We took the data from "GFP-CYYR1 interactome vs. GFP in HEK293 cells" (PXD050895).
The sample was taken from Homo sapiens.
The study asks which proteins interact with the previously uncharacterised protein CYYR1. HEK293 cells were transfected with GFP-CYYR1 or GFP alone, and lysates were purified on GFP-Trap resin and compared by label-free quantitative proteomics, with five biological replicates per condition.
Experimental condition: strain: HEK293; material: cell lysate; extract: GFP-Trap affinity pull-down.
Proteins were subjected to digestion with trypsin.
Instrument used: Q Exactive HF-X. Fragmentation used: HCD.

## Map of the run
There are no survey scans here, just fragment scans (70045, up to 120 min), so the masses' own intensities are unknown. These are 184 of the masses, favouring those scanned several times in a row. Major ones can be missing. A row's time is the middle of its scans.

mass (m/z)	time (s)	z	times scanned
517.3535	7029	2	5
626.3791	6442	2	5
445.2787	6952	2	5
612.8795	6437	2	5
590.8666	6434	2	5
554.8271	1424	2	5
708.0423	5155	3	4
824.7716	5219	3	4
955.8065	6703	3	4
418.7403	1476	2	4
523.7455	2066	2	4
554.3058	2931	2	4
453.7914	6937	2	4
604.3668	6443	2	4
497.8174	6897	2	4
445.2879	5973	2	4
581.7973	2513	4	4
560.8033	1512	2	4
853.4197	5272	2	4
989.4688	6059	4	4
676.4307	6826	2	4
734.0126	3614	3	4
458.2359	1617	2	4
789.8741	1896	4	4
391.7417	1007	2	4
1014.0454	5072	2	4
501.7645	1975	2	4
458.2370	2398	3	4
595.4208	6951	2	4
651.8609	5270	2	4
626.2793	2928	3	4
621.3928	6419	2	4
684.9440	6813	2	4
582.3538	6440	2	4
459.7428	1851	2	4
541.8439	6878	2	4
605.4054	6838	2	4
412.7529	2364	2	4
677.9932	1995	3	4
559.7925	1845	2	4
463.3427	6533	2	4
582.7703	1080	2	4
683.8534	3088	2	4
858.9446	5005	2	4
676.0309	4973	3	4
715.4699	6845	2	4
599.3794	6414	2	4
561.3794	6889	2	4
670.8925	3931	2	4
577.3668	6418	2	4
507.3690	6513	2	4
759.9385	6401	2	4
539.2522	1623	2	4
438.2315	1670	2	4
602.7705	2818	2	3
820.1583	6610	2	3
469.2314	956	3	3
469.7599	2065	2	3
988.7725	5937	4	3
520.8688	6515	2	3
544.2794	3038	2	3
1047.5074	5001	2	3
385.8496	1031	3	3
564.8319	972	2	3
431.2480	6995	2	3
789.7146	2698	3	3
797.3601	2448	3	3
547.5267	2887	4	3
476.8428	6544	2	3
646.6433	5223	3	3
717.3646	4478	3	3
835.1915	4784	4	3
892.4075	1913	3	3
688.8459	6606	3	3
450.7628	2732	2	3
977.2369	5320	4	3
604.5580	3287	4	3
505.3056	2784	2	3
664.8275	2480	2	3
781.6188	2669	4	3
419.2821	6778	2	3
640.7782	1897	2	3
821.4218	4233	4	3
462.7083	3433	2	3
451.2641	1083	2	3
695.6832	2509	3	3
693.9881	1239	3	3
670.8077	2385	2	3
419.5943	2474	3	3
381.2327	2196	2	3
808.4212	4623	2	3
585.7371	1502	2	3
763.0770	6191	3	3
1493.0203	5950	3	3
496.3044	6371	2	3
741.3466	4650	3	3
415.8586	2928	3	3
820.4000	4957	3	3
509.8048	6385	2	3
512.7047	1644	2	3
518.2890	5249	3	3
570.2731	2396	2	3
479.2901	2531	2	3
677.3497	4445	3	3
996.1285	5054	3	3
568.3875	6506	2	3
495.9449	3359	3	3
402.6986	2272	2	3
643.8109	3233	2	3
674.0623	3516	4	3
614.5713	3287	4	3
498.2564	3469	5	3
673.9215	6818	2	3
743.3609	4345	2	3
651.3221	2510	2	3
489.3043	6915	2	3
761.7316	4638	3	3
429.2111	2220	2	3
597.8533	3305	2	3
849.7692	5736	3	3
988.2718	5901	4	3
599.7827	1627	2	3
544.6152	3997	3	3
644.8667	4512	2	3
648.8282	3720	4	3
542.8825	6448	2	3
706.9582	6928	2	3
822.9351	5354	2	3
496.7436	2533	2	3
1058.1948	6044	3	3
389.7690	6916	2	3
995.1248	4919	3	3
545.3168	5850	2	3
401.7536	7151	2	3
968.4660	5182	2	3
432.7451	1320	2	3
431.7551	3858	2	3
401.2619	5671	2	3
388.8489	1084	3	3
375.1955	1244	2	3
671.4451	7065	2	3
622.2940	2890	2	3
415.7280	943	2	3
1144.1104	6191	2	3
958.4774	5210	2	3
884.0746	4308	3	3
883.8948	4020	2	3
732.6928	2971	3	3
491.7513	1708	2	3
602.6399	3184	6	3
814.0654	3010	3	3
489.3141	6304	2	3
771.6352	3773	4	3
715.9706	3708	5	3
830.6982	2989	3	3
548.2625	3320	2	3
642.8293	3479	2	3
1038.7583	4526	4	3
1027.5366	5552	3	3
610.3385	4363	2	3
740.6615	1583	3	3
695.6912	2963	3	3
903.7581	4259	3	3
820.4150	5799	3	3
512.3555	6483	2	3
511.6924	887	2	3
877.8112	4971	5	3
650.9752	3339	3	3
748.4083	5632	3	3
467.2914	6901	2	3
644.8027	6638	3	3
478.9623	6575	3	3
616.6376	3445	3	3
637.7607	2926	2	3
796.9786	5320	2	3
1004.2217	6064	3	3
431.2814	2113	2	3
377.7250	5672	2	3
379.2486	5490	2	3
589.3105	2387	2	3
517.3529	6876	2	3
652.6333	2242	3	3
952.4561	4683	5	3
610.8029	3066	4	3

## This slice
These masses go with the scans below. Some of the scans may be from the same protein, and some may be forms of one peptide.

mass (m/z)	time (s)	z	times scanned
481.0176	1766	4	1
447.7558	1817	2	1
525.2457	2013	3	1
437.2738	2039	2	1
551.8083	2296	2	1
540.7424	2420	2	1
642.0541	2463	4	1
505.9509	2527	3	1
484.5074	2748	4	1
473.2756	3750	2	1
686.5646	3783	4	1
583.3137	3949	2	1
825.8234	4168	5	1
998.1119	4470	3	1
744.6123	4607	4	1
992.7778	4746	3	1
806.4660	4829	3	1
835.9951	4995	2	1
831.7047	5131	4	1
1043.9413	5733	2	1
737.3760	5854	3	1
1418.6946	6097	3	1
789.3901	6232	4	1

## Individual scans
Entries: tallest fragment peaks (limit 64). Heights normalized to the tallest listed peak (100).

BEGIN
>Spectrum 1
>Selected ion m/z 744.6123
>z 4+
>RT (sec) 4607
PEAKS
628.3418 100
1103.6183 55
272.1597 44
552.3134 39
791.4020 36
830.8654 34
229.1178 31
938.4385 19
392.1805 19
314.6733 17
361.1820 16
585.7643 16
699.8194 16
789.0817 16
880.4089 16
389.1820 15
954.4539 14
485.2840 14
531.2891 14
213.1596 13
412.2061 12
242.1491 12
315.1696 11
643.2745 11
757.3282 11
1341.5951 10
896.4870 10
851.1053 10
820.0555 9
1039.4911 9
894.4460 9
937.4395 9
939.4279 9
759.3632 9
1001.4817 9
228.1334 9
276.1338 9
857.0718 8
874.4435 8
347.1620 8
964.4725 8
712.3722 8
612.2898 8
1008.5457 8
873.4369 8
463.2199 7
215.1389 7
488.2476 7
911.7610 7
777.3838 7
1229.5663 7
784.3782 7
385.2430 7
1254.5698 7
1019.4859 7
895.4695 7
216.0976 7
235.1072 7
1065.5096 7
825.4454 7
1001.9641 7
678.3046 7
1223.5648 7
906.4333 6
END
Candidates, best first:
* LGAFQAQEKELVFDIDMTDYDDVRR with an M+1 precursor (high, 99%)
Assigned peaks: 242.1491 b3 | 276.1338 int. GAF | 347.1620 y8+++ | 412.2061 y6++ | 585.7643 y9++ | 643.2745 y10++ | 699.8194 y11++ | 757.3282 y12++ | 820.0555 y20+++ | 830.8654 y13++ | 880.4089 y14++ | 894.4460 b16-NH3++ | 911.7610 y22+++ | 938.4385 y7 | 954.4539 y24+++ | 1001.4817 y16++ | 1039.4911 y8 | 1065.5096 y17++ | 1229.5663 y20++

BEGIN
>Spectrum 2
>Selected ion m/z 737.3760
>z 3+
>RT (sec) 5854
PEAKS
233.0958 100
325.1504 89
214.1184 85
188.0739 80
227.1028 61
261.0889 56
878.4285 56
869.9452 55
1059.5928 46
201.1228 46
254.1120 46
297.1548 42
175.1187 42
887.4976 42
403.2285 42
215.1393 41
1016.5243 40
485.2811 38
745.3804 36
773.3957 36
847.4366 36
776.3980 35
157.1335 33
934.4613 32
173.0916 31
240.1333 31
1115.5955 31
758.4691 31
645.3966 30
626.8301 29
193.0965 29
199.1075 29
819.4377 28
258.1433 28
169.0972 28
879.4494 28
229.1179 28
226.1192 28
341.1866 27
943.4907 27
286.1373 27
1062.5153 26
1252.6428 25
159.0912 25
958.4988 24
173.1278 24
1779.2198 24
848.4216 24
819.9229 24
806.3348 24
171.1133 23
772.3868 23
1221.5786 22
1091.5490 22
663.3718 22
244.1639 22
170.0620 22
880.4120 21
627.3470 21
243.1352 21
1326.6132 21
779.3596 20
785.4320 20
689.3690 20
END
Candidates, best first:
* [-17.0265]-QAAAFTASVQHVEAELSAQIR (fairly high, 90%)
Assigned peaks: 175.1187 y1 | 214.1184 int. AAA | 226.1192 a3 | 240.1333 int. ASV-H2O | 254.1120 b3 | 258.1433 int. ASV | 297.1548 a4 | 325.1504 b4 | 626.8301 y11++ | 819.4377 y15++ | 869.9452 y16++ | 887.4976 y8 | 943.4907 y17++ | 1016.5243 y9 | 1115.5955 y10 | 1252.6428 y11

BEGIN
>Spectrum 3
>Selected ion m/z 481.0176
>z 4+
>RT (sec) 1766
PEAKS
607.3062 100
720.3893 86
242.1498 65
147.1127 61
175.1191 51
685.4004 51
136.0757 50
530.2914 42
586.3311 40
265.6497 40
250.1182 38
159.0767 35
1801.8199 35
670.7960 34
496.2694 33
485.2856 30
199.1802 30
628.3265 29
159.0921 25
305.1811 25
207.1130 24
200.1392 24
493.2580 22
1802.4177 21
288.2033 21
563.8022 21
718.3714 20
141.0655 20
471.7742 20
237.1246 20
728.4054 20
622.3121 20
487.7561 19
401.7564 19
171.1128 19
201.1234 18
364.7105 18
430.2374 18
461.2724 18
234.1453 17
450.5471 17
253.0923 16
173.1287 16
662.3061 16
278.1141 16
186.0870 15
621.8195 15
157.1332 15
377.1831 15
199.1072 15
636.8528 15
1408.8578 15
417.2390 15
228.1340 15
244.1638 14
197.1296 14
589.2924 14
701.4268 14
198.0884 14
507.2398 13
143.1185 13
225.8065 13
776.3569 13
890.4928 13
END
Candidates, best first:
* ANGVKPSTVHVISTPQASK (fairly high, 90%)
Assigned peaks: 147.1127 y1 | 186.0870 b2 | 234.1453 y2 | 265.6497 y5++ | 305.1811 y3 | 487.7561 b10-NH3++ | 496.2694 b10++ | 530.2914 y5 | 636.8528 b13-H2O++ | 718.3714 y7

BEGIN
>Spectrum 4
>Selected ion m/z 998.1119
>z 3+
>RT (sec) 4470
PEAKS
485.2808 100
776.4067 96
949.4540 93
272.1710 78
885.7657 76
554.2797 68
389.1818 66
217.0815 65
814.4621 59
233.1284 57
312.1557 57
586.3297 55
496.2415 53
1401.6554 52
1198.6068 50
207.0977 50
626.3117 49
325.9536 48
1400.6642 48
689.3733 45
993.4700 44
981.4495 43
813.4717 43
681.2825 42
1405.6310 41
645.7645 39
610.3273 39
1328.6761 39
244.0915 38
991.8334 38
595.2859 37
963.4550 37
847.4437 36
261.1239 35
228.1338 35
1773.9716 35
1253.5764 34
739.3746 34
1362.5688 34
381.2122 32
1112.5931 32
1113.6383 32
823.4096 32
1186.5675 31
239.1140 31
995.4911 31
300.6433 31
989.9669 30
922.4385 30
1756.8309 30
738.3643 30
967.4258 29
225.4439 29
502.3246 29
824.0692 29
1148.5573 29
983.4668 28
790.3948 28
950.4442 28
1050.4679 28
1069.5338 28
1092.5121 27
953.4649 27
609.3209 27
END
Candidates, best first:
* STQYM[+15.9949]KEYQDAFLFNELKGETMDTS (low, 60%)
* something unlisted (low, 40%)
Assigned peaks: 207.0977 y2 | 645.7645 b10++ | 681.2825 b11++ | 963.4550 y9-H2O | 981.4495 y9

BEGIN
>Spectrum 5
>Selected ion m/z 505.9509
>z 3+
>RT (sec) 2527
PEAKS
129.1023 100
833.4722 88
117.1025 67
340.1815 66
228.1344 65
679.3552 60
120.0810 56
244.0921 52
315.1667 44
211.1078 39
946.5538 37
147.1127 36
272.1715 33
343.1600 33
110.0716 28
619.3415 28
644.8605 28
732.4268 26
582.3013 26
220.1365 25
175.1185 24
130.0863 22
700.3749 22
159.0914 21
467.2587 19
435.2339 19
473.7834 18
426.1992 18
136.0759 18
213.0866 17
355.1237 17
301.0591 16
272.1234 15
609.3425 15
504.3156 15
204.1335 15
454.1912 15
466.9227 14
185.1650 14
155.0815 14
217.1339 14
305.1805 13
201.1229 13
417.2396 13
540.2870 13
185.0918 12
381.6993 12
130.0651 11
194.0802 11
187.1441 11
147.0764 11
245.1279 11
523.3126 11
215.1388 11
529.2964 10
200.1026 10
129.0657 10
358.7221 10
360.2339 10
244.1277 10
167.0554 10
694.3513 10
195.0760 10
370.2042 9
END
Candidates, best first:
* VQAGDVITIDKATGK (high, 99%)
Assigned peaks: 129.1023 y1-H2O | 130.0863 y1-NH3 | 147.1127 y1 | 204.1335 y2 | 211.1078 b2-NH3 | 228.1344 b2 | 244.0921 int. AGD | 272.1234 int. GDV | 305.1805 y3 | 315.1667 int. DKA | 343.1600 int. AGDV | 417.2396 y8++ | 454.1912 b5-NH3 | 473.7834 y9++ | 504.3156 y5 | 523.3126 y10++ | 609.3425 y12++ | 619.3415 y6 | 644.8605 y13++ | 700.3749 y14-NH3++ | 732.4268 y7 | 833.4722 y8 | 946.5538 y9

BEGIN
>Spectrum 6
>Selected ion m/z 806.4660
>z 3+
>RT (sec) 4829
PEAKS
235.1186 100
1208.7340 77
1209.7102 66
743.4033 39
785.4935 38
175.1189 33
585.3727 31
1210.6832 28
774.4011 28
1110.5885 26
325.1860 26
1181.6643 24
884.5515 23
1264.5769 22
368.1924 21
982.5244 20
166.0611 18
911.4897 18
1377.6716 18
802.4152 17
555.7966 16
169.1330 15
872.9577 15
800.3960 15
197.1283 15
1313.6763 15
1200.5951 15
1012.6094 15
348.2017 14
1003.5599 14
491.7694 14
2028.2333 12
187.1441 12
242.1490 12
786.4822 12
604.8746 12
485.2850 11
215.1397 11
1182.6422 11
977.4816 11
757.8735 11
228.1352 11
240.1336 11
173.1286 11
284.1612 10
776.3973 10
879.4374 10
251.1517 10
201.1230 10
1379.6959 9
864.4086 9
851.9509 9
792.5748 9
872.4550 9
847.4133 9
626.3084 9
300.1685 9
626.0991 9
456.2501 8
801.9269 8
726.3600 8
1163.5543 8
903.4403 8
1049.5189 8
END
Candidates, best first:
* ESLRGSIPAAQVPVQVSIPSLIR (fairly high, 90%)
Assigned peaks: 175.1189 y1 | 240.1336 int. PAA | 325.1860 int. QVP | 368.1924 int. PAAQ | 456.2501 b9++ | 491.7694 b10++ | 555.7966 b11++ | 585.3727 y5 | 604.8746 y11++ | 743.4033 b7 | 785.4935 y7 | 851.9509 b17-NH3++ | 884.5515 y8 | 911.4897 b9 | 982.5244 b10 | 1012.6094 y9 | 1110.5885 b11 | 1208.7340 y11

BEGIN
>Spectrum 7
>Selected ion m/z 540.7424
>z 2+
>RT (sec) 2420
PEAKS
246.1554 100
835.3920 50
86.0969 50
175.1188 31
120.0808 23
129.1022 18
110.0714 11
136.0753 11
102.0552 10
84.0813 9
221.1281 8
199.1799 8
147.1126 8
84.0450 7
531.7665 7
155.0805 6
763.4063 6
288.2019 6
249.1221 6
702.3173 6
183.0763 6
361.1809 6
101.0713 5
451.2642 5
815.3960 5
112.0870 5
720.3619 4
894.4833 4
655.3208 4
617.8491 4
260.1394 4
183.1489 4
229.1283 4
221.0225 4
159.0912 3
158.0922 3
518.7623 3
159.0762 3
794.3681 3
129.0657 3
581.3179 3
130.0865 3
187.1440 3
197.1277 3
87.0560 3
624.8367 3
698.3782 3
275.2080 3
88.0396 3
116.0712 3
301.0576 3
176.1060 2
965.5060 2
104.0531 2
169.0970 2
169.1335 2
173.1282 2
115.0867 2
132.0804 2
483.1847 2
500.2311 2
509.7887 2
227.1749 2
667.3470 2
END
Candidates, best first:
* [-17.0265]-QAENGM[+15.9949]YIR (high, 99%)
Assigned peaks: 84.0450 a1 | 86.0969 imm(L/I) | 87.0560 imm(N) | 101.0713 imm(Q) | 102.0552 imm(E) | 104.0531 imm(M) | 112.0870 imm(R-NH3) | 136.0753 imm(Y) | 155.0805 a2 | 158.0922 y1-NH3 | 175.1188 y1 | 183.0763 b2 | 288.2019 y2 | 451.2642 y3 | 483.1847 b5 | 655.3208 y5

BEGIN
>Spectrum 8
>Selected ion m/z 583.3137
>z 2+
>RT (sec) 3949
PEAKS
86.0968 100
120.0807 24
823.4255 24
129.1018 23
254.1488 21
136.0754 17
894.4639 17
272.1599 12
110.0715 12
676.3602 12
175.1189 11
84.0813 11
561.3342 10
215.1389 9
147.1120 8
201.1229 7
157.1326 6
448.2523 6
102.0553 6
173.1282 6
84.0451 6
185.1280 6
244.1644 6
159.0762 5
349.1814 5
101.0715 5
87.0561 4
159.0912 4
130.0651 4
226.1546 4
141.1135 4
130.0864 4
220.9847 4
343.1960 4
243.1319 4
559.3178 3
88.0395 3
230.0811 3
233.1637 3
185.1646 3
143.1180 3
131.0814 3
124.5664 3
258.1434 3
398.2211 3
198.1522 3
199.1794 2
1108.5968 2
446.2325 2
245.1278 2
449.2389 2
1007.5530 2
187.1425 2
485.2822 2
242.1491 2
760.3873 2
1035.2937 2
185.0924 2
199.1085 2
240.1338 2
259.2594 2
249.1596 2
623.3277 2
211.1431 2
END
Candidates, best first:
* ASLAFDLVSSR (high, 99%)
Assigned peaks: 86.0968 imm(L/I) | 88.0395 imm(D) | 120.0807 imm(F) | 131.0814 a2 | 157.1326 int. LA-CO | 159.0762 b2 | 173.1282 int. SL-CO | 175.1189 y1 | 185.1280 int. LA | 201.1229 int. SL | 244.1644 a3 | 245.1278 y2-NH3 | 254.1488 b3-H2O | 272.1599 b3 | 343.1960 b4 | 349.1814 y3 | 448.2523 y4 | 561.3342 y5 | 676.3602 y6 | 823.4255 y7 | 894.4639 y8 | 1007.5530 y9

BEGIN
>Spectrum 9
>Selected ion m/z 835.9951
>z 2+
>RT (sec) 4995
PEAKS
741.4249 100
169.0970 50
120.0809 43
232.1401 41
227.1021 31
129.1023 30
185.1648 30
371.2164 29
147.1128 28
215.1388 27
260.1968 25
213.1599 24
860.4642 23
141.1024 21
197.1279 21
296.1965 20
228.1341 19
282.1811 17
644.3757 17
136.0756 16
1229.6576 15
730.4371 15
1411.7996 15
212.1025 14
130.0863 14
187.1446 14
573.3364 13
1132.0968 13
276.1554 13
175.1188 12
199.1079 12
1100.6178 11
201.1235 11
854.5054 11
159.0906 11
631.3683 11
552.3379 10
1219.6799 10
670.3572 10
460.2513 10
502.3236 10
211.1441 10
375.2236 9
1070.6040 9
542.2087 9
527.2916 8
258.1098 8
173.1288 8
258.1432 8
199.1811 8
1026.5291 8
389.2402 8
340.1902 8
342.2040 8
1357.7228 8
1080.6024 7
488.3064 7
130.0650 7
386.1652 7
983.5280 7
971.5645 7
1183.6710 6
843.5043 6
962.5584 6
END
Candidates, best first:
* RLAADFSVPLIIDIK (high, 99%)
Assigned peaks: 120.0809 imm(F) | 129.1023 y1-H2O | 130.0863 y1-NH3 | 147.1128 y1 | 260.1968 y2 | 375.2236 y3 | 488.3064 y4 | 527.2916 b5 | 860.4642 b8 | 1070.6040 b10 | 1183.6710 b11 | 1411.7996 b13
Likely co-fragmented peptide: VLLSLEHGLWAPNLHFHSPNPEIPALLDGR/4 at m/z 836.45, with 175.1188 y1 | 213.1599 b2 | 232.1401 y2 | 460.2513 y4 | 573.3364 y5 | 644.3757 y6 | 741.4249 y7 | 854.5054 y8 | 1080.6024 y10 | 1219.6799 b11

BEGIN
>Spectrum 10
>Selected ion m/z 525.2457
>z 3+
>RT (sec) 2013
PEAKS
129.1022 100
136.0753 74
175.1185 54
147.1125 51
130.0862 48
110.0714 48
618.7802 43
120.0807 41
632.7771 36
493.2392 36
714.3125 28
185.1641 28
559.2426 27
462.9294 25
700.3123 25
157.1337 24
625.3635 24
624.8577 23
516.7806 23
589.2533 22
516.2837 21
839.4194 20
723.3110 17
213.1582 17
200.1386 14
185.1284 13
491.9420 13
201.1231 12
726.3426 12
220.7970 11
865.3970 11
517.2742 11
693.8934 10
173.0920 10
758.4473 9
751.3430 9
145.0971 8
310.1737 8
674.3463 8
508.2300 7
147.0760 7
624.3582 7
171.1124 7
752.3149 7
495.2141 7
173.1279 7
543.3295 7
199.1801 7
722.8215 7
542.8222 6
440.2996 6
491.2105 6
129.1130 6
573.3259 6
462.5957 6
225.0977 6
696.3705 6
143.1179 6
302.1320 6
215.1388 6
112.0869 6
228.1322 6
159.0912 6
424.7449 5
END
Candidates, best first:
* MWRDDREQFYK (high, 99%)
Assigned peaks: 112.0869 imm(R-NH3) | 120.0807 imm(F) | 129.1022 y1-H2O | 129.1130 imm(R) | 130.0862 y1-NH3 | 136.0753 imm(Y) | 147.0760 y2-NH3++ | 147.1125 y1 | 159.0912 imm(W) | 310.1737 y2 | 493.2392 y7++ | 495.2141 b7++ | 559.2426 b8++ | 589.2533 b4 | 632.7771 b9++ | 714.3125 b10++

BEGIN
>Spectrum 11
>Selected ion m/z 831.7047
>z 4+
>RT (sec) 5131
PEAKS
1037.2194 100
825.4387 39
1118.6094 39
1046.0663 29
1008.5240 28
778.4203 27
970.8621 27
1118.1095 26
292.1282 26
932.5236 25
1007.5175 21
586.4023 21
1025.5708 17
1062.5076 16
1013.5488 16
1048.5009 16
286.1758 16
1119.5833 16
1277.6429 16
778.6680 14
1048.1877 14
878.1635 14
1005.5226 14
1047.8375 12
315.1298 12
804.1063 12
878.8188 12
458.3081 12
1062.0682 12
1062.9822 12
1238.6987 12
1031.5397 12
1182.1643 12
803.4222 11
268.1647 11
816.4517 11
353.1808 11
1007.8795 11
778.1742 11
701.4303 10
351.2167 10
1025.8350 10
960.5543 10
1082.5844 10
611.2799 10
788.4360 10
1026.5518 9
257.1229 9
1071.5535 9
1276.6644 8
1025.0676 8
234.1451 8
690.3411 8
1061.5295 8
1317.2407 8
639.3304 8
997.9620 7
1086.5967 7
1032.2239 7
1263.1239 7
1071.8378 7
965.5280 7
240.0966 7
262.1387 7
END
Candidates, best first: not identified

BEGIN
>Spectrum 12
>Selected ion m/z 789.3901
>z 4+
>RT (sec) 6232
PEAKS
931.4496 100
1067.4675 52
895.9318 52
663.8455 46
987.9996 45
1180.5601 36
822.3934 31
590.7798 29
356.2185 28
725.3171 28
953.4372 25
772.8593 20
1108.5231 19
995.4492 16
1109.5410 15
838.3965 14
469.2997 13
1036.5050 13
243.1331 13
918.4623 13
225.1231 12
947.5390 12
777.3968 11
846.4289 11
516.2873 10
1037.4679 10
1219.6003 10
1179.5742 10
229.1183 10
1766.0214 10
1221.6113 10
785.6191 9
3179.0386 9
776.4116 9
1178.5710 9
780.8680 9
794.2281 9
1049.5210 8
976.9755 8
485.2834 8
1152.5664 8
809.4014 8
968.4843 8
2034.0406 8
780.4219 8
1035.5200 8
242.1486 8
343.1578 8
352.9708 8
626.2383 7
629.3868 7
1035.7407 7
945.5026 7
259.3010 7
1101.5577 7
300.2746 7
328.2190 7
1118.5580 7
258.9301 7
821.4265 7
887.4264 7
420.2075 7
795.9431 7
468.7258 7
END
Candidates, best first:
* [-17.0265]-QNRDEVLDNLLAFVCDIRPEIHENYR (fairly high, 90%)
Assigned peaks: 225.1231 int. EI-H2O | 229.1183 int. EV | 243.1331 int. EI | 343.1578 int. LDN | 590.7798 b10++ | 626.2383 b5 | 663.8455 y10++ | 725.3171 b6 | 772.8593 y12++ | 822.3934 y13++ | 838.3965 b7 | 887.4264 y14-NH3++ | 895.9318 y14++ | 931.4496 y15++ | 953.4372 b8 | 987.9996 y16++ | 1035.5200 y17-H2O++ | 1049.5210 b18++ | 1067.4675 b9 | 1101.5577 y18++ | 1180.5601 b10

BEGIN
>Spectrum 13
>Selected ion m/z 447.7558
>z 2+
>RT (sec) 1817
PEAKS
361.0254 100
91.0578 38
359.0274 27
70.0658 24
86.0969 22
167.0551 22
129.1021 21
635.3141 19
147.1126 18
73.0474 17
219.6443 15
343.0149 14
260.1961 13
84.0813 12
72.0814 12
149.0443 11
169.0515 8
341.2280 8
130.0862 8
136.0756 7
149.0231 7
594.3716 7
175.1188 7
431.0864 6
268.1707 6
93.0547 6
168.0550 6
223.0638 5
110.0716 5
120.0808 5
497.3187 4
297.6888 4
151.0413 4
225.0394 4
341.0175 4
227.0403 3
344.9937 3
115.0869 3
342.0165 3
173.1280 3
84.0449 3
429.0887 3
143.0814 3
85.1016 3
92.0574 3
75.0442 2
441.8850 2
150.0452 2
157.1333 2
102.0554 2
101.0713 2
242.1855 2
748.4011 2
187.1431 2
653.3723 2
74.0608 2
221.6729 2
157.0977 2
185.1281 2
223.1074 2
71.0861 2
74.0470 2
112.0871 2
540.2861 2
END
Candidates, best first:
* SYRLDIK (low, 55%)
* something unlisted (low, 45%)
Assigned peaks: 84.0813 imm(K-NH3) | 86.0969 imm(L/I) | 112.0871 imm(R-NH3) | 129.1021 y1-H2O | 130.0862 y1-NH3 | 136.0756 imm(Y) | 147.1126 y1 | 223.1074 a2 | 242.1855 y2-H2O | 260.1961 y2 | 635.3141 b5 | 748.4011 b6

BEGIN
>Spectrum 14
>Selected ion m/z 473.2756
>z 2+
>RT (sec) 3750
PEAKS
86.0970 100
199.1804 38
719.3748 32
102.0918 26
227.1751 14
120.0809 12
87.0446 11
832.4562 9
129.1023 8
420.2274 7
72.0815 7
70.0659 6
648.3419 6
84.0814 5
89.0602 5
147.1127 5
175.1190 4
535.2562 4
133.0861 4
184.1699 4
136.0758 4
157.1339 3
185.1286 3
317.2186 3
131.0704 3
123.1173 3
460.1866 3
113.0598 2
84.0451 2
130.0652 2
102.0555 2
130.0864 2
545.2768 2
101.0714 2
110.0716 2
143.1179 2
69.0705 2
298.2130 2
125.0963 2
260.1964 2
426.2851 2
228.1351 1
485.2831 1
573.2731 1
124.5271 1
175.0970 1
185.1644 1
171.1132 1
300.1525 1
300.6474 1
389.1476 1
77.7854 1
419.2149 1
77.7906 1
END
Candidates, best first:
* ILALDCGLK (high, 99%)
Assigned peaks: 84.0814 imm(K-NH3) | 86.0970 imm(L/I) | 129.1023 y1-H2O | 130.0864 y1-NH3 | 143.1179 int. GL-CO | 147.1127 y1 | 157.1339 int. LA-CO | 171.1132 int. GL | 185.1286 int. LA | 199.1804 a2 | 227.1751 b2 | 260.1964 y2 | 298.2130 b3 | 300.1525 int. ALD | 317.2186 y3 | 389.1476 int. LDCG | 420.2274 y4 | 535.2562 y5 | 648.3419 y6 | 719.3748 y7 | 832.4562 y8

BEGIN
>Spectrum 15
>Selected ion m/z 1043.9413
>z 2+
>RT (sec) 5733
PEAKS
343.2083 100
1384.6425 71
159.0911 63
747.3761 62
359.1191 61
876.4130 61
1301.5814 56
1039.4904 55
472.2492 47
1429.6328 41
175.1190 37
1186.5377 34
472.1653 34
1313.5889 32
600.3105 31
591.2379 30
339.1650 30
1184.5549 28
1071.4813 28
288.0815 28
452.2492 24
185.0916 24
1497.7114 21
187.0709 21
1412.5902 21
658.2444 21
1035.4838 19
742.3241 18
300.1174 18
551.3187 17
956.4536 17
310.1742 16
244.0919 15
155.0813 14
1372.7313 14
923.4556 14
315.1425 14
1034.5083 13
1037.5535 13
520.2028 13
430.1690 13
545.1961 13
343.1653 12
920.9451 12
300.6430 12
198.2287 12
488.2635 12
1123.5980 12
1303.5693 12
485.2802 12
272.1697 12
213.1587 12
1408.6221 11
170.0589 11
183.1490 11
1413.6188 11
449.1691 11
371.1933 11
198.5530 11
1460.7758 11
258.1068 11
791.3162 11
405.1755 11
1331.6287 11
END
Candidates, best first:
* [+42.0106]-AADGDWQDFYEFQEPAR (high, 99%)
Assigned peaks: 159.0911 imm(W) | 175.1190 y1 | 185.0916 b2 | 187.0709 int. AD | 244.0919 int. QD | 258.1068 int. QE | 288.0815 int. DGD | 300.1174 b3 | 315.1425 int. WQ | 343.2083 y3 | 359.1191 int. ADGD | 430.1690 int. DWQ | 472.1653 b5 | 472.2492 y4 | 545.1961 int. DWQD | 600.3105 y5 | 658.2444 b6 | 747.3761 y6 | 876.4130 y7 | 1039.4904 y8 | 1186.5377 y9 | 1301.5814 y10 | 1412.5902 y11-NH3 | 1429.6328 y11
Likely co-fragmented peptide: AAFDDAIAELDTLSEESYK/2 at m/z 1044.49, with 310.1742 y2 | 405.1755 b4 | 520.2028 b5 | 591.2379 b6 | 742.3241 y6 | 956.4536 y8 | 1071.4813 y9 | 1384.6425 y12

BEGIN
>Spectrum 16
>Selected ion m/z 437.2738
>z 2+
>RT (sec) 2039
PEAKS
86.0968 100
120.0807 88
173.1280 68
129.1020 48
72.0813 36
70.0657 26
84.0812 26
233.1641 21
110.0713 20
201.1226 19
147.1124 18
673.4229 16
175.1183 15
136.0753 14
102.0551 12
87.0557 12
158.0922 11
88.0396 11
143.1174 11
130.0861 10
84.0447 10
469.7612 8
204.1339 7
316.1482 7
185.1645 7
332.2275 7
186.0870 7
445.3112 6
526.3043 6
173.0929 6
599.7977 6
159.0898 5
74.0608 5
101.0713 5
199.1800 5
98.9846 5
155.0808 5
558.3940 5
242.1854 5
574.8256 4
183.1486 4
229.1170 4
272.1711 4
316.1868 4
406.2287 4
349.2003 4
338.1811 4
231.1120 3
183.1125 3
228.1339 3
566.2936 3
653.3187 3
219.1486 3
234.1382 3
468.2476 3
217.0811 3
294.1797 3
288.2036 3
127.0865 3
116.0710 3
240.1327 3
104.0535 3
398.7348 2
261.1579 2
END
Candidates, best first:
* SLDILKGK (high, 99%)
Assigned peaks: 84.0812 imm(K-NH3) | 86.0968 imm(L/I) | 88.0396 imm(D) | 129.1020 y1-H2O | 130.0861 y1-NH3 | 147.1124 y1 | 173.1280 a2 | 183.1125 b2-H2O | 201.1226 b2 | 204.1339 y2 | 316.1482 b3 | 332.2275 y3 | 445.3112 y4 | 558.3940 y5 | 673.4229 y6

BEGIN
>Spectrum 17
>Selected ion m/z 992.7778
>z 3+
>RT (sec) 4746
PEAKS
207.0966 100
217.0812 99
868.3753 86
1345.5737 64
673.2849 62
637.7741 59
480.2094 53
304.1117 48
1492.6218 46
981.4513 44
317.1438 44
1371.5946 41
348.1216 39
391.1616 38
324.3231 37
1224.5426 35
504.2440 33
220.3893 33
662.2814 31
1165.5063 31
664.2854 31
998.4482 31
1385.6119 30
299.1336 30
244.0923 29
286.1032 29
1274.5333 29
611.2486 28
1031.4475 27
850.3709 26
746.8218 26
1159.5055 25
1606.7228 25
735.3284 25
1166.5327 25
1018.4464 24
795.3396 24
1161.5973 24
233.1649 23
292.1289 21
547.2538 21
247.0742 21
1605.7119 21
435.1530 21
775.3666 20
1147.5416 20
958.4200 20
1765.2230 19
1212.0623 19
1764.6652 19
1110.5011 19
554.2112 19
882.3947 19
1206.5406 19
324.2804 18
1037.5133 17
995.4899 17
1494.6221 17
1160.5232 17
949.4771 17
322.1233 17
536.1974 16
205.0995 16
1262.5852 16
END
Candidates, best first:
* STQYMKEYQDAFLFNELKGETMDTS (high, 99%)
Assigned peaks: 207.0966 y2 | 217.0812 int. DT | 244.0923 int. QD | 247.0742 int. MD | 292.1289 int. QY | 299.1336 b3-H2O | 304.1117 y3-H2O | 317.1438 b3 | 322.1233 y3 | 348.1216 int. TMD | 391.1616 int. FNE | 435.1530 y4-H2O | 480.2094 b4 | 504.2440 int. LFNE | 536.1974 y5-H2O | 554.2112 y5 | 611.2486 b5 | 637.7741 b10++ | 664.2854 b11-H2O++ | 673.2849 b11++ | 746.8218 b12++ | 850.3709 b7-H2O | 868.3753 b7 | 981.4513 y9 | 998.4482 b16++ | 1031.4475 b8 | 1110.5011 y10 | 1147.5416 b19++ | 1159.5055 b9 | 1206.5406 y11-H2O | 1212.0623 b20++ | 1224.5426 y11 | 1262.5852 b21++ | 1274.5333 b10 | 1345.5737 b11 | 1371.5946 y12 | 1385.6119 b23++ | 1492.6218 b12 | 1605.7119 b13 | 1606.7228 b13 isotope

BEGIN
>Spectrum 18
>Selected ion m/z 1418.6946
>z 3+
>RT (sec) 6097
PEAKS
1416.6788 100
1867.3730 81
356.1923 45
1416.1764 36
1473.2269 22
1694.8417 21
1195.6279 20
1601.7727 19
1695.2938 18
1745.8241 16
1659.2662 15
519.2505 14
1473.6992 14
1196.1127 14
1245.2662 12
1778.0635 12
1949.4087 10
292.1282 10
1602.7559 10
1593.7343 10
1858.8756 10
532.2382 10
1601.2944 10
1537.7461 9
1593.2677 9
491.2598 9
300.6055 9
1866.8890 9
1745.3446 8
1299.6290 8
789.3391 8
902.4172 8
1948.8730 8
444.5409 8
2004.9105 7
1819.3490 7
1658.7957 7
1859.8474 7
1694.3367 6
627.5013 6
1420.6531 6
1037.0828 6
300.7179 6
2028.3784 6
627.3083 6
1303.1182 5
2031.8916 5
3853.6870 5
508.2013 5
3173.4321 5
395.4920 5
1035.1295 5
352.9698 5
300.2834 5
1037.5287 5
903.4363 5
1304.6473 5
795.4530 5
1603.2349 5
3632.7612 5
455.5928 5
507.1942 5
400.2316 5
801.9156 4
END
Candidates, best first: unidentified

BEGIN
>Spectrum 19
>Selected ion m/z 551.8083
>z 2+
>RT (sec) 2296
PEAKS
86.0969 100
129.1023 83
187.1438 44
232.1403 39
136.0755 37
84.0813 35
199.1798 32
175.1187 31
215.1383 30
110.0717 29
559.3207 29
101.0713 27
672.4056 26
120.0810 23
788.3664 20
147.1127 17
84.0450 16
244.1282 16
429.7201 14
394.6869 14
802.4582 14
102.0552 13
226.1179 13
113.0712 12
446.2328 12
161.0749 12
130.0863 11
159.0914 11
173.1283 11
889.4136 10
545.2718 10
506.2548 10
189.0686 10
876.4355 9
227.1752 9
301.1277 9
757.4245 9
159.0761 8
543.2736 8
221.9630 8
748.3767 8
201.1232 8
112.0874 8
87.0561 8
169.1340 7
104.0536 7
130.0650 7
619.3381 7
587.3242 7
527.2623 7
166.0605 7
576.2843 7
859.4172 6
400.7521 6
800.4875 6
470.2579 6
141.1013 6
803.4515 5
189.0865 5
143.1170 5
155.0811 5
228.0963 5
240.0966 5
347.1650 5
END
Candidates, best first:
* SIETLLEAAR (high, 98%)
Assigned peaks: 84.0450 imm(E-H2O) | 86.0969 imm(L/I) | 102.0552 imm(E) | 112.0874 imm(R-NH3) | 173.1283 a2 | 175.1187 y1 | 201.1232 b2 | 446.2328 y4 | 559.3207 y5 | 672.4056 y6

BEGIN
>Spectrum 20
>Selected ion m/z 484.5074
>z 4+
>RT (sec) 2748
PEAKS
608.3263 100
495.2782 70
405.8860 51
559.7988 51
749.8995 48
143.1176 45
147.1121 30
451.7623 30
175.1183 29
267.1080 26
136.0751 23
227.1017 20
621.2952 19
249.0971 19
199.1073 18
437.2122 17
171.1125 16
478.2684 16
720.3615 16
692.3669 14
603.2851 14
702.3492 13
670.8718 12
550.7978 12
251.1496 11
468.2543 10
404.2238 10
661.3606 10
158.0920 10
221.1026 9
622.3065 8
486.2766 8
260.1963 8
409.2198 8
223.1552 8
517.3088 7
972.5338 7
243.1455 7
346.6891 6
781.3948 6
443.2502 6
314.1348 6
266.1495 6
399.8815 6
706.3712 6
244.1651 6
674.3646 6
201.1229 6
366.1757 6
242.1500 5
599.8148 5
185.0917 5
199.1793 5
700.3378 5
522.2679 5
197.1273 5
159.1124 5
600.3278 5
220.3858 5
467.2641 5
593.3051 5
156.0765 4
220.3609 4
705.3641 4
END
Candidates, best first:
* AVEHPSVPESPEFVRVR (high, 99%)
Assigned peaks: 143.1176 a2 | 158.0920 y1-NH3 | 171.1125 b2 | 175.1183 y1 | 185.0917 int. PS | 197.1273 int. VP | 199.1073 int. PE-CO | 227.1017 int. PE | 249.0971 int. EH-H2O | 267.1080 int. EH | 314.1348 int. PES | 366.1757 int. VEH | 405.8860 y10+++ | 409.2198 a4 | 437.2122 b4 | 443.2502 y7-NH3++ | 451.7623 y7++ | 486.2766 y8-H2O++ | 495.2782 y8++ | 550.7978 y9-H2O++ | 559.7988 y9++ | 593.3051 a6 | 599.8148 y10-NH3++ | 603.2851 b6-H2O | 608.3263 y10++ | 621.2952 b6 | 692.3669 y12-H2O++ | 702.3492 b7-H2O | 720.3615 b7 | 749.8995 y13++

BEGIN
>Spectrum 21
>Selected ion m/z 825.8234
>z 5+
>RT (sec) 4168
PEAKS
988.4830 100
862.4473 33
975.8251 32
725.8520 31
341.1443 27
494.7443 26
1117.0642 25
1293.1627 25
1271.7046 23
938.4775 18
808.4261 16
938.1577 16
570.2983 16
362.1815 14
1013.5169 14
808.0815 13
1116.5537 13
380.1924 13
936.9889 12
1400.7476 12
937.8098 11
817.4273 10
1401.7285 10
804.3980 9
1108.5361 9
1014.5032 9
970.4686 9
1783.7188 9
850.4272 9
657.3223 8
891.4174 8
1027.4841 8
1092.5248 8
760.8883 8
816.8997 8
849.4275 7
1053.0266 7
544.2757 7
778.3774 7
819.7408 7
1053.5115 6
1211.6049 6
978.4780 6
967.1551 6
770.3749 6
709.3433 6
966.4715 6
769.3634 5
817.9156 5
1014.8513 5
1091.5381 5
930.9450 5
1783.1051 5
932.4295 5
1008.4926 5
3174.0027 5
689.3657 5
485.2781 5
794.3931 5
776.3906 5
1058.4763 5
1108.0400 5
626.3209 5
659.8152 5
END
Candidates, best first:
* NRDSQNGAIAPGHVSVIRPPQNLYPENIVPSFSPGPSGR (fairly high, 90%)
Assigned peaks: 341.1443 int. PEN | 494.7443 y10++ | 544.2757 y11++ | 570.2983 y6 | 657.3223 y7 | 659.8152 b13++ | 709.3433 b14++ | 804.3980 y8 | 808.0815 b23+++ | 850.4272 b17-NH3++ | 862.4473 b24+++ | 891.4174 y9 | 936.9889 b18++ | 937.8098 b26+++ | 970.4686 y10-H2O | 975.8251 b27+++ | 988.4830 y10 | 1013.5169 b28+++ | 1027.4841 b10 | 1293.1627 b24++

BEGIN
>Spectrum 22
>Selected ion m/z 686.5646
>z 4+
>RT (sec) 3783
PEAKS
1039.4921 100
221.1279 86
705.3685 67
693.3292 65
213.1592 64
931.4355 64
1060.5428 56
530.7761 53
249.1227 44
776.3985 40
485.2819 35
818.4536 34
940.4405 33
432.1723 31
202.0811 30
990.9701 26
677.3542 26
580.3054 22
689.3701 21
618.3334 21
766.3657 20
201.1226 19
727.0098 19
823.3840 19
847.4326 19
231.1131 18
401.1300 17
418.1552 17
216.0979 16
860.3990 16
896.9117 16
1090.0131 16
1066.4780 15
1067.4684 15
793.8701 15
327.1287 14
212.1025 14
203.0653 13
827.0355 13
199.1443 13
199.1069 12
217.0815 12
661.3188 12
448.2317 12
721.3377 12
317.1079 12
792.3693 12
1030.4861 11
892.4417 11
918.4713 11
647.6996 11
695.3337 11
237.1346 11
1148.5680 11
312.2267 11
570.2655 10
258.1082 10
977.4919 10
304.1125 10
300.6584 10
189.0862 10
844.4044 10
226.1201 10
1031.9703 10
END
Candidates, best first:
* FTNSDTPTSFNHMDSDKLSGLWSR (high, 99%)
Assigned peaks: 189.0862 int. TS | 199.1069 int. TP | 201.1226 int. LS | 202.0811 int. NS | 203.0653 int. SD | 216.0979 int. TN | 217.0815 int. DT | 221.1279 a2 | 231.1131 b2-H2O | 249.1227 b2 | 304.1125 int. SDT | 317.1079 int. NSD | 418.1552 int. TNSD | 448.2317 y3 | 618.3334 y5 | 693.3292 y18+++ | 705.3685 y6 | 727.0098 y19+++ | 766.3657 y13++ | 818.4536 y7 | 823.3840 y14++ | 896.9117 y15++ | 931.4355 y16-H2O++ | 940.4405 y16++ | 990.9701 y17++ | 1030.4861 y18-H2O++ | 1039.4921 y18++ | 1090.0131 y19++

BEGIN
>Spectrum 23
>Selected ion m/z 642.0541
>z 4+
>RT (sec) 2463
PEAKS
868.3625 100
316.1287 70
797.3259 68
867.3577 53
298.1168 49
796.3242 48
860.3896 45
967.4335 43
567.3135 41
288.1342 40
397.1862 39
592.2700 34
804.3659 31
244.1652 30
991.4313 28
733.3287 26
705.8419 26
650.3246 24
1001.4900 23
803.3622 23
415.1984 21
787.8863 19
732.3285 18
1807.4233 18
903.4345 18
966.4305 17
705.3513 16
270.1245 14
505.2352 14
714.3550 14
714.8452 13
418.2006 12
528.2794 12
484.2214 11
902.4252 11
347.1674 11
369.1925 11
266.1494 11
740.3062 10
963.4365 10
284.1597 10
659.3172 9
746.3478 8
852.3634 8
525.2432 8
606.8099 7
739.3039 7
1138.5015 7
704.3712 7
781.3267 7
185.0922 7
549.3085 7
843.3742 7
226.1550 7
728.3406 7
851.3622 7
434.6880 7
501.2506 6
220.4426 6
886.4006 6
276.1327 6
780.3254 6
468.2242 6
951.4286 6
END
Candidates, best first:
* RLEEMSNMFQSSGVQHHPPEPK (high, 99%)
Assigned peaks: 226.1550 y2-H2O | 244.1652 y2 | 284.1597 y5++ | 528.2794 b4 | 567.3135 y5 | 606.8099 y11++ | 650.3246 y12++ | 659.3172 b5 | 704.3712 y6 | 705.3513 y13-H2O++ | 705.8419 y13-NH3++ | 714.3550 y13++ | 728.3406 b6-H2O | 746.3478 b6 | 787.8863 y14++ | 860.3896 b7 | 963.4365 a8 | 991.4313 b8 | 1138.5015 b9

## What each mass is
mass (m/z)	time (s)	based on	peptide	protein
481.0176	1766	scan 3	ANGVKPSTVHVISTPQASK	PELI2
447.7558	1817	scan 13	SYRLDIK (uncertain)	HAT1, if the peptide is right
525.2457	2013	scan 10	MWRDDREQFYK	UBE2G2
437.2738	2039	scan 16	SLDILKGK	CAD
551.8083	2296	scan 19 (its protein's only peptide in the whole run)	SIETLLEAAR	MNT (rests on one peptide)
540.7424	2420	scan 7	[-17.0265]-QAENGM[+15.9949]YIR	CAD
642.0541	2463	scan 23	RLEEMSNMFQSSGVQHHPPEPK	STARD7
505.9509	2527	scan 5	VQAGDVITIDKATGK	RUVBL2
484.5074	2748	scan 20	AVEHPSVPESPEFVRVR	STARD7
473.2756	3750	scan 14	ILALDCGLK	CAD
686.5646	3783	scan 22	FTNSDTPTSFNHMDSDKLSGLWSR	TOR1AIP2
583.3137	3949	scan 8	ASLAFDLVSSR	TAPT1
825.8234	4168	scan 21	NRDSQNGAIAPGHVSVIRPPQNLYPENIVPSFSPGPSGR	TRAFD1
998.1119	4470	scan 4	STQYM[+15.9949]KEYQDAFLFNELKGETMDTS (uncertain)	RUVBL2, if the peptide is right
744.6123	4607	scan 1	LGAFQAQEKELVFDIDMTDYDDVRR with an M+1 precursor	PRIM1
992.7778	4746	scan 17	STQYMKEYQDAFLFNELKGETMDTS	RUVBL2
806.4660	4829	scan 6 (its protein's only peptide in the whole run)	ESLRGSIPAAQVPVQVSIPSLIR	ZNF318 (rests on one peptide)
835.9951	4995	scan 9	RLAADFSVPLIIDIK	CAD
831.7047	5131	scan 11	not assigned	-
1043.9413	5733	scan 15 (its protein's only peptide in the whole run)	[+42.0106]-AADGDWQDFYEFQEPAR	FEZ2 (rests on one peptide)
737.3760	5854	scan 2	[-17.0265]-QAAAFTASVQHVEAELSAQIR	MED11
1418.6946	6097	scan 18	not assigned	-
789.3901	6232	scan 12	[-17.0265]-QNRDEVLDNLLAFVCDIRPEIHENYR	ATP6V1G1

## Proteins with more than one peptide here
- Scans 5 and 17: 2 peptides of RuvB-like 2 (RUVBL2, Q9Y230). These scans cover residues 187-201 and 439-463 of its 463 residues. Scan 4 may belong here too.
- Scans 7, 9, 14 and 16: 4 peptides of Multifunctional protein CAD (CAD, P27708). These scans cover residues 178-186, 1417-1431, 1956-1963 and 2206-2214 of its 2225 residues.
- Scans 20 and 23: 2 peptides of StAR-related lipid transfer protein 7, mitochondrial (STARD7, Q9NQZ5). These scans cover residues 104-125 and 249-265 of its 370 residues.